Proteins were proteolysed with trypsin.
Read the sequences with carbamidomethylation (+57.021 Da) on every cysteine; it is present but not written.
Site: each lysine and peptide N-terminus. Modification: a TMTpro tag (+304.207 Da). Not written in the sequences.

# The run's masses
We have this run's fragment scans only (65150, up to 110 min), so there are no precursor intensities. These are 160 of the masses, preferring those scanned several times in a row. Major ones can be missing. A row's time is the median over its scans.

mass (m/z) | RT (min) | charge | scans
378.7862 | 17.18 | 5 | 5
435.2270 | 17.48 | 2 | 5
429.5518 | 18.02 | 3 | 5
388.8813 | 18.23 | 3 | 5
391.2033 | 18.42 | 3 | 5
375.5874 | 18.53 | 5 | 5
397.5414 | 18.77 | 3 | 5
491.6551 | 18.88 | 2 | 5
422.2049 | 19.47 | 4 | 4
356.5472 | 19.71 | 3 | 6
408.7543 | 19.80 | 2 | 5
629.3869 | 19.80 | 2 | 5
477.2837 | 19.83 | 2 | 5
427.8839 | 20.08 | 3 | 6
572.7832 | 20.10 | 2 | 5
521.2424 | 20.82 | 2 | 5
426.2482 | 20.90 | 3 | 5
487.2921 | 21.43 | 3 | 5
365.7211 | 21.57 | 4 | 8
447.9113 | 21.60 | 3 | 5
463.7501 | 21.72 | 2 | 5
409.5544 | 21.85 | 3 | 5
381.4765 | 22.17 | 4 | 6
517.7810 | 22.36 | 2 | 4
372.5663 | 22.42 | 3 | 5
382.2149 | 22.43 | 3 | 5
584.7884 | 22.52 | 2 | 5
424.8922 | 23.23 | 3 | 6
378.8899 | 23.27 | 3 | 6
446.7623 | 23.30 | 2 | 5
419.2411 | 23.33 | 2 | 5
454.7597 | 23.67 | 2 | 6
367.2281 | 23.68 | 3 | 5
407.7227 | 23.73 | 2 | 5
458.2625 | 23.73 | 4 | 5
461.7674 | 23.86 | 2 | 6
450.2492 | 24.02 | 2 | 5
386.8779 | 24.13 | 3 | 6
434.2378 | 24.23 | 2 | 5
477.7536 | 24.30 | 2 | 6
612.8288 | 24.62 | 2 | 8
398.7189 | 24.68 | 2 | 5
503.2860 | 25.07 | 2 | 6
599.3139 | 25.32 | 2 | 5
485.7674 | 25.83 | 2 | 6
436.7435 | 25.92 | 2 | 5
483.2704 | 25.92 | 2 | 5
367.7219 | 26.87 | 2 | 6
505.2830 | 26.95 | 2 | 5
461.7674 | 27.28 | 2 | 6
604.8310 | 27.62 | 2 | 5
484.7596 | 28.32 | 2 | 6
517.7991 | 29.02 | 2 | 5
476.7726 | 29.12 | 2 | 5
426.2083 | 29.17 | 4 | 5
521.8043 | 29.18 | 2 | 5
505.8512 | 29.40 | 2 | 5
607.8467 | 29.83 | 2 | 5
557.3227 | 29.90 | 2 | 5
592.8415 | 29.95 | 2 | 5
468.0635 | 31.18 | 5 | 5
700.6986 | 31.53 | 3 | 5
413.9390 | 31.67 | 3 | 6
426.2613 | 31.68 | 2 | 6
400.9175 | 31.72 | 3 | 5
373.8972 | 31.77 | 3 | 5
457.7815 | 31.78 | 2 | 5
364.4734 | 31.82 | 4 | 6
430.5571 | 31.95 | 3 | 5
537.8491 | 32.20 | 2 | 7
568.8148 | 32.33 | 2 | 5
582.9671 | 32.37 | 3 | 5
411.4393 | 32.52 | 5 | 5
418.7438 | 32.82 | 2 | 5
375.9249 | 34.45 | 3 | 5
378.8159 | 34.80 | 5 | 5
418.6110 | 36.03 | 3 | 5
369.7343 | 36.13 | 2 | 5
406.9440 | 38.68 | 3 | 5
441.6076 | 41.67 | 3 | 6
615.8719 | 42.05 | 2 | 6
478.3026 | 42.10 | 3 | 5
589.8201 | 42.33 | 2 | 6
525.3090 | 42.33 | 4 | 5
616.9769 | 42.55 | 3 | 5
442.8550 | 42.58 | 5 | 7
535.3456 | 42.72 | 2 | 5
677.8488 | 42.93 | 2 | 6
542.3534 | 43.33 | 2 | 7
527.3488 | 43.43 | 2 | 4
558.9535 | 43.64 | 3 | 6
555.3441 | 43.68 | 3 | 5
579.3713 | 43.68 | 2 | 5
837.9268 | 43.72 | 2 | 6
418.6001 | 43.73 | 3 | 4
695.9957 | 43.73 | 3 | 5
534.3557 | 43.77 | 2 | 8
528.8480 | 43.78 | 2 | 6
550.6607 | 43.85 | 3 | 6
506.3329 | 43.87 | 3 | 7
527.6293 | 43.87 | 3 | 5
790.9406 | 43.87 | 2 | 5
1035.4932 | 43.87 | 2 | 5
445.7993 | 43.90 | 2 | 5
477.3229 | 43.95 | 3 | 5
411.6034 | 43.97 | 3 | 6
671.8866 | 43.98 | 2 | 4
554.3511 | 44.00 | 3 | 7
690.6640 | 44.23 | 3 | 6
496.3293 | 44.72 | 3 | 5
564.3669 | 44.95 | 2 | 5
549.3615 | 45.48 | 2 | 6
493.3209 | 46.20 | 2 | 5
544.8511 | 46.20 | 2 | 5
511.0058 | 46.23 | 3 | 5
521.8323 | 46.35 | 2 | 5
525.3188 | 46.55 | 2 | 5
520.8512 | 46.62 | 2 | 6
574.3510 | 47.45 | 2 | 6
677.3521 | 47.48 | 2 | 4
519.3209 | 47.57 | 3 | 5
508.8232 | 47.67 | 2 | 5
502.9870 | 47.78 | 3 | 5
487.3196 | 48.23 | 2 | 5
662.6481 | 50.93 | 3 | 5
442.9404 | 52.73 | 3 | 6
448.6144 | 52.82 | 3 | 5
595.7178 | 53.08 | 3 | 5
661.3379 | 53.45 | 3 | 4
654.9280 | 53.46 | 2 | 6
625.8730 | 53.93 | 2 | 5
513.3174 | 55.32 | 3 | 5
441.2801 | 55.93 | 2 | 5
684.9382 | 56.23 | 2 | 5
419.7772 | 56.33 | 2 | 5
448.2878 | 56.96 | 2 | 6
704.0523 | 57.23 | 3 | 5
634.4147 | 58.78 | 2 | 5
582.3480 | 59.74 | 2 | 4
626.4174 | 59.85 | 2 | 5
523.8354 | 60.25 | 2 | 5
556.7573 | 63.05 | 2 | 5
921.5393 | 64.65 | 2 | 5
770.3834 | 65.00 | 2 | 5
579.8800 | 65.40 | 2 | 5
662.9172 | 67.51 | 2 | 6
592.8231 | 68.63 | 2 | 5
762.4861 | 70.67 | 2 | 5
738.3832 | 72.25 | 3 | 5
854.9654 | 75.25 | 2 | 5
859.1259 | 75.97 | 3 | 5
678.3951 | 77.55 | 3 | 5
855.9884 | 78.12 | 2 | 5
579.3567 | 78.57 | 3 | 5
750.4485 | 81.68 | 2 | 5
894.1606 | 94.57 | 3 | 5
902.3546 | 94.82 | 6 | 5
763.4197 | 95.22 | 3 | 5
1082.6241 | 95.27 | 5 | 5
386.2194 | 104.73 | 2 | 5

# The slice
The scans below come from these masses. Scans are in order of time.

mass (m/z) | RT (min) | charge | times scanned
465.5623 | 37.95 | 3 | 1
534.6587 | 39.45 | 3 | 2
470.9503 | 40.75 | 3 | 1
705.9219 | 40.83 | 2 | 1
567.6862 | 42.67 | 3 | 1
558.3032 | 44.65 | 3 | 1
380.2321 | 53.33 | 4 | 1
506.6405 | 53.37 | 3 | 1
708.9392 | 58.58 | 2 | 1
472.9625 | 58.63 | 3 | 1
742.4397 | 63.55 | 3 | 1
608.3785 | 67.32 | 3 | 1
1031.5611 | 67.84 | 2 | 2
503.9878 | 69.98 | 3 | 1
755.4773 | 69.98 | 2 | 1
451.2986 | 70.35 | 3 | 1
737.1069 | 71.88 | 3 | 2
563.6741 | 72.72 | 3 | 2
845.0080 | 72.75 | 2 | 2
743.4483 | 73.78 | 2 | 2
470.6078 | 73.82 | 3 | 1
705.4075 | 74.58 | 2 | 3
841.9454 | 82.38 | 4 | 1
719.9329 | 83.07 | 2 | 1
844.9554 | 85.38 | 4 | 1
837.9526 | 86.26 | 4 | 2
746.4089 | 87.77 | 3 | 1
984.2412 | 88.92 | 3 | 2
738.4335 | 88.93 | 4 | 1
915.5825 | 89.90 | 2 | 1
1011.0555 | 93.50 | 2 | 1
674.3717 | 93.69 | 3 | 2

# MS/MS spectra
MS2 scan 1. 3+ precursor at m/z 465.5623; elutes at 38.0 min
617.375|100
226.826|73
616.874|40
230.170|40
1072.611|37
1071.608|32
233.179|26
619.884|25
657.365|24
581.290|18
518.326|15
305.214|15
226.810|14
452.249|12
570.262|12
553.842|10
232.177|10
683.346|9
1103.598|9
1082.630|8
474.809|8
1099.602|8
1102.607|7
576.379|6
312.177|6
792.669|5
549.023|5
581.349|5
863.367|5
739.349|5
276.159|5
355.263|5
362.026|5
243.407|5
Peptide call: M[Oxidation]EMLEEHR 0.90
Matched peaks: 581.290: b2 | 305.214: intact tag | 452.249: b1 | 570.262: y4 | 683.346: y5 | 312.177: y2

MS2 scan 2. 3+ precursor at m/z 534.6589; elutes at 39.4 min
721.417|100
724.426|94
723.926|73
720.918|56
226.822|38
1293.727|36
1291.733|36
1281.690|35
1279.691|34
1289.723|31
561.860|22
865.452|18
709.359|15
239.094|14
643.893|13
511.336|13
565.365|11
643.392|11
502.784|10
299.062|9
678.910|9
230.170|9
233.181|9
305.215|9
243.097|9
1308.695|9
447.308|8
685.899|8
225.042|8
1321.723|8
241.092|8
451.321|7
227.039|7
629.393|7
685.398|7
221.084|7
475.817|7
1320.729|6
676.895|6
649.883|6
Peptide call: KGVGATYAAR 0.90
Matched peaks: 561.860: b6^2 | 865.452: y9 | 709.359: y7 | 643.893: b7^2 13C | 511.336: b5^2 | 643.392: b7^2 | 678.910: b8^2 | 305.215: intact tag | 447.308: b3^2 | 475.817: b4^2

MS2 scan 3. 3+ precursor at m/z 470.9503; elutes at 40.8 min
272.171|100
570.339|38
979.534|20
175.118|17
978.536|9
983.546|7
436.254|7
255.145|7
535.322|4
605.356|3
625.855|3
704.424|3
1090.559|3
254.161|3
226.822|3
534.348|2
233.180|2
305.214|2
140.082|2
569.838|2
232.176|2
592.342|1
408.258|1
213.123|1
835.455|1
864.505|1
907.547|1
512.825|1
Peptide call: MVGKDPR 0.95
Matched peaks: 272.171: y2 | 570.339: b5^2 | 175.118: y1 | 436.254: b1 | 255.145: y2-NH3 | 535.322: b2 | 605.356: internal-GKD | 704.424: internal-VGKD | 254.161: y2-H2O | 305.214: intact tag | 592.342: b3 | 408.258: a1 | 512.825: b4^2

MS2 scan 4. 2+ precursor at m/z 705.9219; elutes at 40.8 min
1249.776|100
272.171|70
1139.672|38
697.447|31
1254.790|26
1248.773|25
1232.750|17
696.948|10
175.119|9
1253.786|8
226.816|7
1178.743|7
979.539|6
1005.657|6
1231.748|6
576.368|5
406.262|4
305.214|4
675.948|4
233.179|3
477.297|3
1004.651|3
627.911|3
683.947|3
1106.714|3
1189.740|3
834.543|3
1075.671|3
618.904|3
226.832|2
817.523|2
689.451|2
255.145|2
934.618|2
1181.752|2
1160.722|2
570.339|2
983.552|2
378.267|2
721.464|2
Peptide call: none found
Part of the spectrum fits: TAVINKR, 2+, precursor 705.46. Ions: 175.119: y1 | 477.297: b2 | 576.368: b3 | 689.451: b4 | 721.464: y3 | 834.543: y4 | 1004.651: y6

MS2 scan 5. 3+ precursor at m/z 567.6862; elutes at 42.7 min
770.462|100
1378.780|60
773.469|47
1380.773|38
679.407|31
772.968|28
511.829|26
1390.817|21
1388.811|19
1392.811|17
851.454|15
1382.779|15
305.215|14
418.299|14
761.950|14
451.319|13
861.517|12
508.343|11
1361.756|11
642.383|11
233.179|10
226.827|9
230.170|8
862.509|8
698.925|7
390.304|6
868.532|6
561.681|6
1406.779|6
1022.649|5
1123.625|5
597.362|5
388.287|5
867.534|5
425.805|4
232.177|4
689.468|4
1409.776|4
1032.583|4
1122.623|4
Peptide call: LKGDGNGK 0.99
Matched peaks: 679.407: y4 | 511.829: b4^2 | 851.454: y6 | 305.215: intact tag | 418.299: b1 | 451.319: y1 | 508.343: y2 | 642.383: y7^2 | 390.304: a1 | 561.681: prec-H2O^3 | 1022.649: b4 | 597.362: b6^2 | 425.805: b2^2

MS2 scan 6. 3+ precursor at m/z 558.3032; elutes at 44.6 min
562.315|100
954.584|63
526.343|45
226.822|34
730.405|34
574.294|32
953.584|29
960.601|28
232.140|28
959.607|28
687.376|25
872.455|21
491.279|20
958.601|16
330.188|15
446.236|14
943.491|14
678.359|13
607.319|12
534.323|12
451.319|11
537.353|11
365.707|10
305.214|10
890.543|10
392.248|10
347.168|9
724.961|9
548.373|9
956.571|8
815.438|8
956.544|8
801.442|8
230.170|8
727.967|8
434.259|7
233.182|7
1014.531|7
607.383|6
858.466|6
Peptide call: EGAPAAGQIQVDGR 0.99
Matched peaks: 562.315: b3 | 730.405: b5 | 574.294: y5 | 232.140: y2 | 687.376: y6 | 872.455: y8 | 491.279: b2 | 446.236: y4 | 943.491: y9 | 534.323: a3 | 305.214: intact tag | 347.168: y3 | 815.438: y7 | 801.442: b6 | 434.259: b1 | 1014.531: y10 | 858.466: b7

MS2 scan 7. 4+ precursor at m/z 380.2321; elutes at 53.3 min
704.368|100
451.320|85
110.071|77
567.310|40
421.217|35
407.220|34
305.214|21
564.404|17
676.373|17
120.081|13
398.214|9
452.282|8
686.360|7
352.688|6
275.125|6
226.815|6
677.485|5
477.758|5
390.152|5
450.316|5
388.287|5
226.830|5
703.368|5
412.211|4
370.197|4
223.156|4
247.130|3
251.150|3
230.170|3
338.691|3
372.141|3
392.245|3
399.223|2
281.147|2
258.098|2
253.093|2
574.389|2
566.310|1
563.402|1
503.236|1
Peptide call: FDHHLLK 0.99
Matched peaks: 704.368: b3 | 451.320: y1 | 110.071: Imm-H | 567.310: b2 | 421.217: b4^2 | 305.214: intact tag | 564.404: y2 | 676.373: a3 | 120.081: Imm-F | 452.282: b1 | 686.360: b3-H2O | 352.688: b3^2 | 275.125: internal-HH | 677.485: y3 | 477.758: b5^2 | 390.152: internal-DHH | 412.211: b4-H2O^2 | 223.156: internal-HL-CO | 247.130: internal-HH-CO | 251.150: internal-HL | 281.147: b4^3 | 253.093: internal-DH | 503.236: internal-DHHL

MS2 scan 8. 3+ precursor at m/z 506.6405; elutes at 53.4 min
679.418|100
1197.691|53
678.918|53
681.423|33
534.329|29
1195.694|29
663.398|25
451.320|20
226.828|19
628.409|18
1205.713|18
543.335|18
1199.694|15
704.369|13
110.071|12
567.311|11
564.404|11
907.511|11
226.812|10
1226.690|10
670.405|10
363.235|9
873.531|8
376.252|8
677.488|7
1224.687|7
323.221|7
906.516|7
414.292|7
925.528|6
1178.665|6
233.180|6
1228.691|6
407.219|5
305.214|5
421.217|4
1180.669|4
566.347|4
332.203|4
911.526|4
Same neutral mass as scan 7, at another charge and at about the same time. The peaks in common include scan 7's b2, b3, b4^2, y1, y2 and y3.
Peptide call: FDHHLLK 0.90
Matched peaks: 451.320: y1 | 704.369: b3 | 110.071: Imm-H | 567.311: b2 | 564.404: y2 | 677.488: y3 | 305.214: intact tag | 421.217: b4^2

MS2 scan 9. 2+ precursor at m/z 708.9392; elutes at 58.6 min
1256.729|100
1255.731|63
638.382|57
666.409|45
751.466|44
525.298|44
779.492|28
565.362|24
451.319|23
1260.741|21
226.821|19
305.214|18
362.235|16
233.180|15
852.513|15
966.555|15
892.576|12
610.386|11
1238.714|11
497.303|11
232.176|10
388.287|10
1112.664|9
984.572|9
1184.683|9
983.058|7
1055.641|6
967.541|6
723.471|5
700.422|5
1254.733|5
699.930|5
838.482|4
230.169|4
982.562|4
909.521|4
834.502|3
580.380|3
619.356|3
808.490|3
Peptide call: GYIITNK 0.99
Matched peaks: 638.382: b3 | 666.409: y3 | 751.466: b4 | 525.298: b2 | 779.492: y4 | 565.362: y2 | 451.319: y1 | 305.214: intact tag | 362.235: b1 | 852.513: b5 | 966.555: b6 | 892.576: y5 | 610.386: a3 | 497.303: a2 | 1055.641: y6 | 723.471: a4 | 700.422: prec-NH3^2 | 699.930: prec-H2O^2 | 834.502: b5-H2O

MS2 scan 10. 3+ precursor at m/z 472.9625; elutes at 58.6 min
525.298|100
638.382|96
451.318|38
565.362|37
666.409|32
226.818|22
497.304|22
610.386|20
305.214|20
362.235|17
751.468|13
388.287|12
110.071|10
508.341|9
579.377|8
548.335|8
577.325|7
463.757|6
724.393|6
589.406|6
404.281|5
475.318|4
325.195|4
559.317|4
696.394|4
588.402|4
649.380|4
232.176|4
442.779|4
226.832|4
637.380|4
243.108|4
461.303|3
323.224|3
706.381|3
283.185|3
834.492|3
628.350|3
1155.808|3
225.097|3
The same neutral mass as scan 9, at another charge and at about the same time. Recurring here: scan 9's b1, b2, b3, b4, y1, y2 and y3.
Peptide call: GYIITNK 0.98
Matched peaks: 525.298: b2 | 638.382: b3 | 451.318: y1 | 565.362: y2 | 666.409: y3 | 497.304: a2 | 610.386: a3 | 305.214: intact tag | 362.235: b1 | 751.468: b4 | 548.335: y2-NH3 | 325.195: y3-NH3^2 | 649.380: y3-NH3 | 283.185: y2^2

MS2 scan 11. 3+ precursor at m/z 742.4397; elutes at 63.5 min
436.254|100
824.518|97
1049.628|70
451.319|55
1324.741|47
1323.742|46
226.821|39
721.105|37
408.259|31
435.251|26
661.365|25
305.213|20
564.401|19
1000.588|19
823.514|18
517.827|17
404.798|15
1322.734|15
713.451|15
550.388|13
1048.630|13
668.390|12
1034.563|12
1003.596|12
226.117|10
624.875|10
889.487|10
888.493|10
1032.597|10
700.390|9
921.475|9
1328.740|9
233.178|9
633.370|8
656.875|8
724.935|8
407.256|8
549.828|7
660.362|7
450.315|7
Peptide call: KVM[Oxidation]DVDSLYVK 0.90
Matched peaks: 451.319: y1 | 721.105: prec-CH4SO^3 | 305.213: intact tag | 713.451: y3 | 550.388: y2 | 700.390: b7^2 | 656.875: b6^2 | 549.828: b4^2
Looks chimeric with: MPQPYIK, 2+, precursor 742.94. Ions: 564.401: y2 | 661.365: b3 | 824.518: y4 | 921.475: b5 | 1034.563: b6 | 1049.628: y6

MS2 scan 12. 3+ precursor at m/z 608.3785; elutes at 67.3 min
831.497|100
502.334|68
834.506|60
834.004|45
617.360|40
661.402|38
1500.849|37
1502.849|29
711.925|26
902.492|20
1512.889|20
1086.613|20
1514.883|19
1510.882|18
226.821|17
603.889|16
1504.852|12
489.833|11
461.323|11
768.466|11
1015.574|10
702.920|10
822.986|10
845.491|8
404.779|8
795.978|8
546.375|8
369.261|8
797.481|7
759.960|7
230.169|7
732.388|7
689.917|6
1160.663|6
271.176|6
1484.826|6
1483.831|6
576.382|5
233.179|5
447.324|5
Peptide call: KALGIDDTLIR 0.99
Matched peaks: 502.334: y4 | 617.360: y5 | 661.402: b7^2 | 711.925: b8^2 | 902.492: y8 | 1086.613: y10 | 603.889: b6^2 | 489.833: b4^2 | 461.323: b3^2 | 768.466: b9^2 | 1015.574: y9 | 702.920: b8-H2O^2 | 404.779: b2^2 | 546.375: b5^2 | 369.261: b1^2 | 759.960: b9-NH3^2 | 732.388: y6 | 271.176: y2-NH3

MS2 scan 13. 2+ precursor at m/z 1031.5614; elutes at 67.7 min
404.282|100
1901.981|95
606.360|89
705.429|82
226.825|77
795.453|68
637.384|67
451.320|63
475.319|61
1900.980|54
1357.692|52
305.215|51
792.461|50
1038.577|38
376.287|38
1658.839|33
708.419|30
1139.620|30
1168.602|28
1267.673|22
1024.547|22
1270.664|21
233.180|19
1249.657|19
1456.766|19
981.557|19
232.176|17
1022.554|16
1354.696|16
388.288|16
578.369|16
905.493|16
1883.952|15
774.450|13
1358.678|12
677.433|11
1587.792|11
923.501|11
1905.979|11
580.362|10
Peptide call: VAMVSMTGSVSAGEK 0.99
Matched peaks: 404.282: b1 | 606.360: b3 | 705.429: b4 | 795.453: y5 | 637.384: y3 | 451.320: y1 | 475.319: b2 | 1357.692: y11 | 305.215: intact tag | 792.461: b5 | 1038.577: y8 | 376.287: a1 | 1658.839: y14 | 708.419: y4 | 1139.620: y9 | 1168.602: b9 | 1267.673: b10 | 1024.547: b7 | 1270.664: y10 | 1249.657: b10-H2O | 1456.766: y12 | 981.557: y7 | 1022.554: prec-H2O^2 | 1354.696: b11 | 578.369: a3 | 905.493: b6-H2O | 774.450: b5-H2O | 677.433: a4 | 1587.792: y13 | 923.501: b6 | 580.362: y2

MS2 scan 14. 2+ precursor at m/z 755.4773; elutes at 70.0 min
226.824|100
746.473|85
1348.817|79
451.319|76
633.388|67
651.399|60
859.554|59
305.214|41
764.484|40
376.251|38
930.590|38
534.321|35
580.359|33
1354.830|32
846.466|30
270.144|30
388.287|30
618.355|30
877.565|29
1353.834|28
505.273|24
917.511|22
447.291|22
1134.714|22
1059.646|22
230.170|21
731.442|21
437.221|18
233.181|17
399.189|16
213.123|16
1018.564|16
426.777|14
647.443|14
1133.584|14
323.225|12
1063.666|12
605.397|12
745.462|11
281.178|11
Peptide call: AASVLLAEK 0.99
Matched peaks: 746.473: b5 | 451.319: y1 | 633.388: b4 | 651.399: y3 | 859.554: b6 | 305.214: intact tag | 764.484: y4 | 376.251: b1 | 930.590: b7 | 534.321: b3 | 580.359: y2 | 877.565: y5 | 447.291: b2 | 1134.714: y8 | 1059.646: b8 | 1063.666: y7 | 605.397: a4

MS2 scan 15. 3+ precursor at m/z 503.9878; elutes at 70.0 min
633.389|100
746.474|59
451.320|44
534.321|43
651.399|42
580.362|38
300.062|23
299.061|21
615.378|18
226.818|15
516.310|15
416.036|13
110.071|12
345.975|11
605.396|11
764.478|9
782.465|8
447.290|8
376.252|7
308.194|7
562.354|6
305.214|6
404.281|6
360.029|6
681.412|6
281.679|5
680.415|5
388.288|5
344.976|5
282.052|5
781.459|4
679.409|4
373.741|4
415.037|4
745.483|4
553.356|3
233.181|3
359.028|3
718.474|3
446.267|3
The same neutral mass as scan 14, in a different charge state and at about the same time. Shared peaks include that scan's b2, b3, b4, b5, y1, y2, y3 and y4.
Peptide call: AASVLLAEK 0.99
Matched peaks: 633.389: b4 | 746.474: b5 | 451.320: y1 | 534.321: b3 | 651.399: y3 | 580.362: y2 | 615.378: b4-H2O | 516.310: b3-H2O | 605.396: a4 | 764.478: y4 | 447.290: b2 | 376.252: b1 | 562.354: y2-H2O | 305.214: intact tag | 281.679: y2-H2O^2 | 373.741: y4-H2O^2 | 718.474: a5

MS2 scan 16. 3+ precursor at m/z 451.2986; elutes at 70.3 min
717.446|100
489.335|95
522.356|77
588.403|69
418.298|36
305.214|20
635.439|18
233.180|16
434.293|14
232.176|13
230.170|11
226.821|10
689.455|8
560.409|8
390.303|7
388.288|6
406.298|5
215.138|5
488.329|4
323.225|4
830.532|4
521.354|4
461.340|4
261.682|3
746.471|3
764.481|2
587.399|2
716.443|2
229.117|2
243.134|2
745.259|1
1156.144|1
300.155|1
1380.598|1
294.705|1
Peptide call: LAVELAK 0.95
Matched peaks: 717.446: b4 | 489.335: b2 | 522.356: y2 | 588.403: b3 | 418.298: b1 | 305.214: intact tag | 635.439: y3 | 434.293: y1-NH3 | 689.455: a4 | 560.409: a3 | 390.303: a1 | 215.138: internal-EL-CO | 830.532: b5 | 461.340: a2 | 261.682: y2^2 | 746.471: y4-H2O | 764.481: y4 | 229.117: internal-VE | 243.134: internal-EL | 300.155: internal-AVE

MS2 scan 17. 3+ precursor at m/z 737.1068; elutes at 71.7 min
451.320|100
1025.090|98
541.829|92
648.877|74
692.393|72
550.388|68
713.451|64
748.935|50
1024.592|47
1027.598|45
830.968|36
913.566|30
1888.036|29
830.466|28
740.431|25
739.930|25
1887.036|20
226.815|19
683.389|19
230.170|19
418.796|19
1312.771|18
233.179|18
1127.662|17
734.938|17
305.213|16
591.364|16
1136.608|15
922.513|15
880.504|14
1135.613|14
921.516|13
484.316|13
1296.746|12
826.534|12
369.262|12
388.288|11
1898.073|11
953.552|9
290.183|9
Against scan 11, the neutral mass is about 16.00 Da lighter. Shared peaks include that scan's y1, y2 and y3. Shifted by that mass, divided by the ion's charge: that scan's b4^2 to 541.829, b6^2 to 648.877, b7^2 to 692.393.
Peptide call: KVMDVDSLYVK 0.99
Matched peaks: 451.320: y1 | 541.829: b4^2 | 648.877: b6^2 | 692.393: b7^2 | 550.388: y2 | 713.451: y3 | 748.935: b8^2 | 830.968: b9^2 13C | 913.566: y5 | 830.466: b9^2 | 740.431: b8-H2O^2 13C | 739.930: b8-H2O^2 | 683.389: b7-H2O^2 | 418.796: b2^2 | 1127.662: y7 | 305.213: intact tag | 591.364: b5^2 | 484.316: b3^2 | 1296.746: b6 | 826.534: y4 | 369.262: b1^2

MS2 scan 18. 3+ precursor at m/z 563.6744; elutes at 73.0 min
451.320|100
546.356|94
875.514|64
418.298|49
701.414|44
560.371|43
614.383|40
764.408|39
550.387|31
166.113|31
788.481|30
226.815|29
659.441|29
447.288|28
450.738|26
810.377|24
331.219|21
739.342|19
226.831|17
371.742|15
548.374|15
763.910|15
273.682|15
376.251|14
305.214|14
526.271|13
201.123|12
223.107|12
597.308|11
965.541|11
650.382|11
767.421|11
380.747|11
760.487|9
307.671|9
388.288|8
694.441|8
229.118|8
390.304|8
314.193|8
Peptide call: IQITDISYK 0.99
Matched peaks: 451.320: y1 | 546.356: b2 | 875.514: b5 | 418.298: b1 | 701.414: y3 | 614.383: y2 | 659.441: b3 | 305.214: intact tag | 201.123: internal-IS | 760.487: b4 | 229.118: internal-DI | 390.304: a1

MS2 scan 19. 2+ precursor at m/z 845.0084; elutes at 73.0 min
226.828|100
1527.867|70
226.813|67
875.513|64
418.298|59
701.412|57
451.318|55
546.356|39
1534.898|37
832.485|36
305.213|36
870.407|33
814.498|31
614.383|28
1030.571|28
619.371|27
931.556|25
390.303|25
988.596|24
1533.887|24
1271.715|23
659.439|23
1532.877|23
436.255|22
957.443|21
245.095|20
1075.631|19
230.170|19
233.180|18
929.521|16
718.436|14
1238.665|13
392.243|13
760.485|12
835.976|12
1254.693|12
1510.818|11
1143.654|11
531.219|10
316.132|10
Same neutral mass as scan 18, in a different charge state and at about the same time. Recurring here: scan 18's b1, b2, b3, b4, b5, y1, y2 and y3.
Peptide call: IQITDISYK 0.99
Matched peaks: 875.513: b5 | 418.298: b1 | 701.412: y3 | 451.318: y1 | 546.356: b2 | 305.213: intact tag | 814.498: y4 | 614.383: y2 | 1030.571: y6 | 390.303: a1 | 988.596: b6 | 1271.715: y8 | 659.439: b3 | 1075.631: b7 | 929.521: y5 | 760.485: b4 | 1254.693: y8-NH3 | 1143.654: y7

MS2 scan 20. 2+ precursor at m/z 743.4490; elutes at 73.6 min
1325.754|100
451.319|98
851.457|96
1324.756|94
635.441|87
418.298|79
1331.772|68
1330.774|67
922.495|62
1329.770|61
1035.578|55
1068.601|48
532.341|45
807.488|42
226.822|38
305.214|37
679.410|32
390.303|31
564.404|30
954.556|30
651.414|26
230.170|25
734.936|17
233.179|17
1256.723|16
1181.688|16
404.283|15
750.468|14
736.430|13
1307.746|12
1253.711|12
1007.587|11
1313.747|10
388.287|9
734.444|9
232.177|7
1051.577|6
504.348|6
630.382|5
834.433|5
Peptide call: LNFGDAIK 0.50; or INFGDAIK 0.50
Matched peaks (first sequence): 451.319: y1 | 851.457: b5 | 635.441: y3 | 418.298: b1 | 922.495: b6 | 1035.578: b7 | 1068.601: y7 | 532.341: b2 | 807.488: y5 | 305.214: intact tag | 679.410: b3 | 390.303: a1 | 564.404: y2 | 954.556: y6 | 651.414: a3 | 734.936: prec-NH3^2 | 750.468: y4 | 736.430: b4 | 1007.587: a7 | 734.444: prec-H2O^2 | 1051.577: y7-NH3 | 504.348: a2 | 834.433: b5-NH3

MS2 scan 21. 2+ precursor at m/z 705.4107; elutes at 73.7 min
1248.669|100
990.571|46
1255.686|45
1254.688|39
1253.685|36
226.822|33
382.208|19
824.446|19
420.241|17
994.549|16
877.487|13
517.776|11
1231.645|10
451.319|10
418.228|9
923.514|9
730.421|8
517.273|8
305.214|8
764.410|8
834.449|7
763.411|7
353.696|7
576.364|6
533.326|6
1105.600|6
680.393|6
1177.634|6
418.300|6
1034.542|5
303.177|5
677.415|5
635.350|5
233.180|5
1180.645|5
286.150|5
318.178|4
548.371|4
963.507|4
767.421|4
Peptide call: DLFSGVALQR 0.90
Matched peaks: 990.571: y9 | 824.446: b5 | 420.241: b1 | 994.549: b7 | 877.487: y8 | 923.514: b6 | 730.421: y7 | 305.214: intact tag | 533.326: b2 | 680.393: b3 | 303.177: y2 | 286.150: y2-NH3 | 767.421: b4

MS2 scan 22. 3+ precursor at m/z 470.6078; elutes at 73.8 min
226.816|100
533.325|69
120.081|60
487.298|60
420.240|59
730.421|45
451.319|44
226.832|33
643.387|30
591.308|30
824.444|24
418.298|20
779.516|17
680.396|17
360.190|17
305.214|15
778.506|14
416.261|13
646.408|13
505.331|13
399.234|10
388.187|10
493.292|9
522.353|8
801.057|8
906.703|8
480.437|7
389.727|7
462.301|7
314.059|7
The same neutral mass as scan 21, at another charge and at about the same time. Recurring here: scan 21's b1, b2, b3, b5 and y7.
Peptide call: DLFSGVALQR 0.99
Matched peaks: 533.325: b2 | 120.081: Imm-F | 487.298: y4 | 420.240: b1 | 730.421: y7 | 643.387: y6 | 824.444: b5 | 680.396: b3 | 305.214: intact tag | 416.261: y3 | 505.331: a2 | 399.234: y3-NH3

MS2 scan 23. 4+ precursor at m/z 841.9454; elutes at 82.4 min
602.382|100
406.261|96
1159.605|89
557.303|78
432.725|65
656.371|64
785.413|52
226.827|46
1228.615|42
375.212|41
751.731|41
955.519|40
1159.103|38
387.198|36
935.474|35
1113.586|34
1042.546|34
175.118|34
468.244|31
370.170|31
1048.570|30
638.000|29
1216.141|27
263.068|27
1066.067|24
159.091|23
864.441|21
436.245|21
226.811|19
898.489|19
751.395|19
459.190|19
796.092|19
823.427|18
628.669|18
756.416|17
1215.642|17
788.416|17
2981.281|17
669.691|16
Peptide call: TPVM[Oxidation]DALWANRPHTLIDASGLEVGLPDR 0.99
Matched peaks: 602.382: b3 | 406.261: b1 | 1159.605: y21^2 13C | 557.303: y5 | 656.371: y6 | 785.413: y7 | 1228.615: y12 | 751.731: b17^3 13C | 955.519: y9 | 1159.103: y21^2 | 387.198: y3 | 935.474: b6 | 1113.586: y11 | 1042.546: y10 | 175.118: y1 | 370.170: y3-NH3 | 1048.570: b7 | 1216.141: y22^2 13C | 263.068: internal-M[Oxidation]D | 1066.067: y20^2 | 159.091: Imm-W | 864.441: b5 | 898.489: y8 | 751.395: b17^3 | 459.190: internal-PVM[Oxidation]D | 1215.642: y22^2 | 788.416: b11^2

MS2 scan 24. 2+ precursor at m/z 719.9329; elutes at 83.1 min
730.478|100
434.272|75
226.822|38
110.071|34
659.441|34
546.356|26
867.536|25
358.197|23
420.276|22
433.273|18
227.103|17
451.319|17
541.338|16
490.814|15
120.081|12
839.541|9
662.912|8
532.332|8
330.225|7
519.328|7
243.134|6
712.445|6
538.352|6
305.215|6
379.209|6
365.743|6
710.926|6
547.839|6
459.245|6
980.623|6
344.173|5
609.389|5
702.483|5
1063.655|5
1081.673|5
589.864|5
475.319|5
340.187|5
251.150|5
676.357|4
Peptide call: QILAHLTPEL 0.99
Matched peaks: 730.478: b4 | 434.272: b5^2 | 110.071: Imm-H | 659.441: b3 | 546.356: b2 | 867.536: b5 | 358.197: y3 | 433.273: b1 | 227.103: internal-PE | 541.338: b7^2 | 490.814: b6^2 | 839.541: a5 | 532.332: b7-H2O^2 | 243.134: y2-H2O | 305.215: intact tag | 710.926: prec-H2O^2 | 459.245: y4 | 980.623: b6 | 702.483: a4 | 1063.655: b7-H2O | 1081.673: b7 | 589.864: b8^2 | 340.187: y3-H2O | 251.150: internal-HL

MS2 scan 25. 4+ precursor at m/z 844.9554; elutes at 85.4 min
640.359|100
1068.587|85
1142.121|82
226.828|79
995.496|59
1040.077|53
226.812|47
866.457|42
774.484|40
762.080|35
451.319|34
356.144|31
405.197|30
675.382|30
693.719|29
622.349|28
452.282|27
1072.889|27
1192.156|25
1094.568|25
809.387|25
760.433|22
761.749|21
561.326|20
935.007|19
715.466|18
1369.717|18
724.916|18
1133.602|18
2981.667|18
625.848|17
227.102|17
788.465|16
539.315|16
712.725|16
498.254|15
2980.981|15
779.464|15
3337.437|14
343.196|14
Peptide call: FSTPEEVFGPLSIQALKDEGRYER 0.90
Matched peaks: 640.359: b3 | 1068.587: y16^2 | 1142.121: y17^2 | 995.496: b6 | 1040.077: y15^2 | 866.457: b5 | 762.080: y17^3 13C | 356.144: internal-PEE | 405.197: y6^2 | 693.719: y15^3 | 622.349: b3-H2O | 452.282: b1 | 1094.568: b7 | 809.387: y6 | 761.749: y17^3 | 935.007: y13^2 | 1133.602: y17-NH3^2 | 227.102: internal-PE | 539.315: b2 | 712.725: y16^3

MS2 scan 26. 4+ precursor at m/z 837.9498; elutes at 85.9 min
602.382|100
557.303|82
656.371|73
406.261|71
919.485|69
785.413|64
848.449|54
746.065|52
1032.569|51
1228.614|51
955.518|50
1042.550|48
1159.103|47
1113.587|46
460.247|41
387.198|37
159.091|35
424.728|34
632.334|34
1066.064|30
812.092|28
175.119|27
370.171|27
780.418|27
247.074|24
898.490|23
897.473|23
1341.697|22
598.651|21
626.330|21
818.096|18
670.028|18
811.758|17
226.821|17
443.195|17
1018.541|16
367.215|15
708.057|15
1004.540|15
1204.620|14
Against scan 23, this peptide measures about 15.98 Da lighter. Recurring here: that scan's y7, y8, y9, y10, y11, y12, y20^2 and y21^2. Moved by the same mass, divided by the ion's charge: that scan's b5 to 848.449, b6 to 919.485, b7 to 1032.569, b11^2 to 780.418, b17^3 to 746.065.
Peptide call: TPVMDALWANRPHTLIDASGLEVGLPDR 0.99
Matched peaks: 602.382: b3 | 557.303: y5 | 656.371: y6 | 406.261: b1 | 919.485: b6 | 785.413: y7 | 848.449: b5 | 746.065: b17^3 | 1032.569: b7 | 1228.614: y12 | 955.518: y9 | 1042.550: y10 | 1159.103: y21^2 | 1113.587: y11 | 387.198: y3 | 159.091: Imm-W | 632.334: b14^3 | 1066.064: y20^2 | 175.119: y1 | 370.171: y3-NH3 | 780.418: b11^2 | 247.074: internal-MD | 898.490: y8 | 897.473: b13^2 | 1341.697: y13 | 598.651: b13^3 | 670.028: b15^3 | 443.195: internal-PVMD | 1004.540: b15^2

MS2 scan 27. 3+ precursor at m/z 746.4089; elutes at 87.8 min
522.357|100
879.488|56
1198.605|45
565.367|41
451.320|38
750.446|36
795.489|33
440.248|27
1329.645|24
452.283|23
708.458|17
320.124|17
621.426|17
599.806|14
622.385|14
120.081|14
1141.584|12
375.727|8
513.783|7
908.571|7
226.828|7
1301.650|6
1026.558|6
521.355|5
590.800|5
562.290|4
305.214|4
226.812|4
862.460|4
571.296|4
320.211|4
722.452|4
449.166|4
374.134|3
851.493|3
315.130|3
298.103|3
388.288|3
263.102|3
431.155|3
Peptide call: FIGQEFDGMISSVAK 0.99
Matched peaks: 522.357: y2 | 879.488: b5 | 1198.605: b8 | 565.367: b2 | 451.320: y1 | 750.446: b4 | 795.489: y5 | 1329.645: b9 | 452.283: b1 | 708.458: y4 | 320.124: internal-FDG | 621.426: y3 | 622.385: b3 | 120.081: Imm-F | 1141.584: b7 | 908.571: y6 | 1301.650: a9 | 1026.558: b6 | 305.214: intact tag | 862.460: b5-NH3 | 722.452: a4 | 449.166: internal-EFDG | 851.493: a5 | 315.130: internal-GQE | 263.102: internal-FD

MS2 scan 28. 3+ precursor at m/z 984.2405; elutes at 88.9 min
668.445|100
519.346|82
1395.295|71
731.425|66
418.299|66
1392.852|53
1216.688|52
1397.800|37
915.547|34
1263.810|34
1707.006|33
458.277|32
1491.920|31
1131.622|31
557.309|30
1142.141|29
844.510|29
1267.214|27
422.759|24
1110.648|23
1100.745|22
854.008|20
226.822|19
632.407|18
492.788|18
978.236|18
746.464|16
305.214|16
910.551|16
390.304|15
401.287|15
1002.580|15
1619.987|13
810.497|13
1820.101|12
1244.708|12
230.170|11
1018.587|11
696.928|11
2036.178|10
Peptide call: LTPDLASELSQVEYKPAVLLR 0.99
Matched peaks: 668.445: y6 | 519.346: b2 | 731.425: b4 | 418.299: b1 | 1392.852: y9 | 1216.688: y19^2 | 915.547: b6 | 1263.810: y8 | 1707.006: y12 | 1491.920: y10 | 1131.622: b8 | 1142.141: b15^2 | 844.510: b5 | 1267.214: y20^2 | 1110.648: y17^2 | 1100.745: y7 | 854.008: y12^2 | 632.407: y8^2 | 978.236: prec-H2O^3 | 746.464: y10^2 | 305.214: intact tag | 910.551: y13^2 | 390.304: a1 | 401.287: y3 | 1002.580: b7 | 1619.987: y11 | 810.497: y11^2 | 1820.101: y13 | 1244.708: b9 | 1018.587: y15^2 | 696.928: y9^2 | 2036.178: y15

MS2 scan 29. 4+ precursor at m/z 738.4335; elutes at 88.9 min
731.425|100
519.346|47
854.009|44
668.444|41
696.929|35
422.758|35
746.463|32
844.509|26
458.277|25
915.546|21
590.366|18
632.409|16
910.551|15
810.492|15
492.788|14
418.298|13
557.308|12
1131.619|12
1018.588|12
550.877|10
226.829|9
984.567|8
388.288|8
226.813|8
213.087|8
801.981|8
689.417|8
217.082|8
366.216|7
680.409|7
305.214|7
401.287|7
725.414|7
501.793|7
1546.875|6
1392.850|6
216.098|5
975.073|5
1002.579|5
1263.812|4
The same neutral mass as scan 28, at another charge and at about the same time. Recurring here: that scan's y8^2, y9, y9^2, y10^2, y11^2, y12^2, y13^2 and y15^2.
Peptide call: LTPDLASELSQVEYKPAVLLR 0.99
Matched peaks: 731.425: b4 | 519.346: b2 | 854.009: y12^2 | 668.444: y6 | 696.929: y9^2 | 746.463: y10^2 | 844.509: b5 | 915.546: b6 | 632.409: y8^2 | 910.551: y13^2 | 810.492: y11^2 | 418.298: b1 | 1131.619: b8 | 1018.588: y15^2 | 550.877: y7^2 | 984.567: b7-H2O | 213.087: internal-PD | 801.981: y11-NH3^2 | 217.082: internal-SE | 305.214: intact tag | 401.287: y3 | 725.414: internal-EYK | 1392.850: y9 | 216.098: internal-SQ | 975.073: y14^2 | 1002.579: b7 | 1263.812: y8

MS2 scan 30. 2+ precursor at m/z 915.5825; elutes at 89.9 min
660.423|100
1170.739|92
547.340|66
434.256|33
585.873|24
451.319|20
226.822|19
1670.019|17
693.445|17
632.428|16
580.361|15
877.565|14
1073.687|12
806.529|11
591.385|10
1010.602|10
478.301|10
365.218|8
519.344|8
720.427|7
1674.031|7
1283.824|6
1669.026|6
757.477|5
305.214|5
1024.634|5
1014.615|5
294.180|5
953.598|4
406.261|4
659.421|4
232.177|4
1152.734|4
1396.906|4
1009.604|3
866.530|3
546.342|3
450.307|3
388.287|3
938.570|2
Peptide call: ELLPPVALLEK 0.99
Matched peaks: 660.423: b3 | 1170.739: y8 | 547.340: b2 | 434.256: b1 | 585.873: y8^2 | 451.319: y1 | 693.445: y3 | 632.428: a3 | 580.361: y2 | 877.565: y5 | 1073.687: y7 | 806.529: y4 | 591.385: internal-PPVALL | 478.301: internal-PPVAL | 365.218: internal-PPVA | 519.344: a2 | 1283.824: y9 | 757.477: b4 | 305.214: intact tag | 1024.634: b7 | 294.180: internal-PPV | 953.598: b6 | 406.261: a1 | 1152.734: y8-H2O | 1396.906: y10

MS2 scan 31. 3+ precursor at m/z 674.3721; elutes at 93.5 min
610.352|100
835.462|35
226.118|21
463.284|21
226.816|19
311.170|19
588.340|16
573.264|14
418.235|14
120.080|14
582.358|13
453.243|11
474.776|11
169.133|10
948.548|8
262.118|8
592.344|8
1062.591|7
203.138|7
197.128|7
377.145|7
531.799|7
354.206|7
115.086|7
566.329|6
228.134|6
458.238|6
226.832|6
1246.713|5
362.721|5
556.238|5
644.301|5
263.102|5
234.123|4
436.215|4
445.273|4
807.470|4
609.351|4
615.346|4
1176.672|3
Peptide call: GTFPQLNLAPVNFDAL 0.90
Matched peaks: 610.352: b3 | 835.462: b5 | 226.118: internal-PQ | 463.284: b2 | 311.170: internal-PVN | 573.264: internal-PVNFD | 120.080: Imm-F | 582.358: a3 | 453.243: internal-PQLN | 169.133: internal-PV-CO | 948.548: b6 | 262.118: internal-NF | 592.344: b3-H2O | 1062.591: b7 | 203.138: y2 | 197.128: internal-PV | 377.145: internal-NFD | 566.329: internal-PQLNL | 228.134: internal-LN | 458.238: internal-PVNF | 1246.713: b9 | 644.301: internal-PVNFDA | 263.102: internal-FD | 234.123: internal-NF-CO | 445.273: b2-H2O | 807.470: a5

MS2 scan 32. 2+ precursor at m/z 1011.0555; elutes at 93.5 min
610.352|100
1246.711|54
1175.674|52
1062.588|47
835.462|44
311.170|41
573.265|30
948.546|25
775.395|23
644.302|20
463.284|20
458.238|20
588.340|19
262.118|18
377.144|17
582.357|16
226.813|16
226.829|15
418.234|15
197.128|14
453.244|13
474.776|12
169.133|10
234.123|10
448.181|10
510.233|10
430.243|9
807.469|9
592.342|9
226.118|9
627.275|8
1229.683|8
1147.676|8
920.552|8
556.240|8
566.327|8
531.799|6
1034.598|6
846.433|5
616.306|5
The same neutral mass as scan 31, in a different charge state and at about the same time. Shared peaks include scan 31's b2, b3, b5, b6, b7 and b9.
Peptide call: GTFPQLNLAPVNFDAL 0.90
Matched peaks: 610.352: b3 | 1246.711: b9 | 1175.674: b8 | 1062.588: b7 | 835.462: b5 | 311.170: internal-PVN | 573.265: internal-PVNFD | 948.546: b6 | 775.395: y7 | 644.302: internal-PVNFDA | 463.284: b2 | 458.238: internal-PVNF | 262.118: internal-NF | 377.144: internal-NFD | 582.357: a3 | 197.128: internal-PV | 453.244: internal-PQLN | 169.133: internal-PV-CO | 234.123: internal-NF-CO | 448.181: internal-NFDA | 807.469: a5 | 592.342: b3-H2O | 226.118: internal-PQ | 1229.683: b9-NH3 | 1147.676: a8 | 920.552: a6 | 566.327: internal-PQLNL | 1034.598: a7 | 846.433: y8

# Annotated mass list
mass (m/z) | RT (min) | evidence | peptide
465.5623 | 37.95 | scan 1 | M[Oxidation]EMLEEHR
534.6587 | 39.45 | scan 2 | KGVGATYAAR
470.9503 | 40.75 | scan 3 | MVGKDPR
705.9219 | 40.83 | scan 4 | unknown
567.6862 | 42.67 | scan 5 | LKGDGNGK
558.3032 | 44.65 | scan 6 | EGAPAAGQIQVDGR
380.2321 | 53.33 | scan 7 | FDHHLLK
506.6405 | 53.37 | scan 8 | FDHHLLK
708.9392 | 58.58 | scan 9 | GYIITNK
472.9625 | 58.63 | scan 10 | GYIITNK
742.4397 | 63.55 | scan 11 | KVM[Oxidation]DVDSLYVK
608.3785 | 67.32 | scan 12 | KALGIDDTLIR
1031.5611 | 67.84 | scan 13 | VAMVSMTGSVSAGEK
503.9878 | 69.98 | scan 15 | AASVLLAEK
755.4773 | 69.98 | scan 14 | AASVLLAEK
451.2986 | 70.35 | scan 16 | LAVELAK
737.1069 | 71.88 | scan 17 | KVMDVDSLYVK
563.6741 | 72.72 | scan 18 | IQITDISYK
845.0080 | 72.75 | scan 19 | IQITDISYK
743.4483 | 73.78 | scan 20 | LNFGDAIK (I or L uncertain)
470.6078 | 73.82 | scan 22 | DLFSGVALQR
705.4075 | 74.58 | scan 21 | DLFSGVALQR
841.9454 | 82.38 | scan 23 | TPVM[Oxidation]DALWANRPHTLIDASGLEVGLPDR
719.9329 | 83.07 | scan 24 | QILAHLTPEL
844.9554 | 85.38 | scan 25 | FSTPEEVFGPLSIQALKDEGRYER
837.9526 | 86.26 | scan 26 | TPVMDALWANRPHTLIDASGLEVGLPDR
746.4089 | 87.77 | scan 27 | FIGQEFDGMISSVAK
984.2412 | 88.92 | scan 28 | LTPDLASELSQVEYKPAVLLR
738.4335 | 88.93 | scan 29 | LTPDLASELSQVEYKPAVLLR
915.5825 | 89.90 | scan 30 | ELLPPVALLEK
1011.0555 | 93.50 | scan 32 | GTFPQLNLAPVNFDAL
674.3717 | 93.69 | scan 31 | GTFPQLNLAPVNFDAL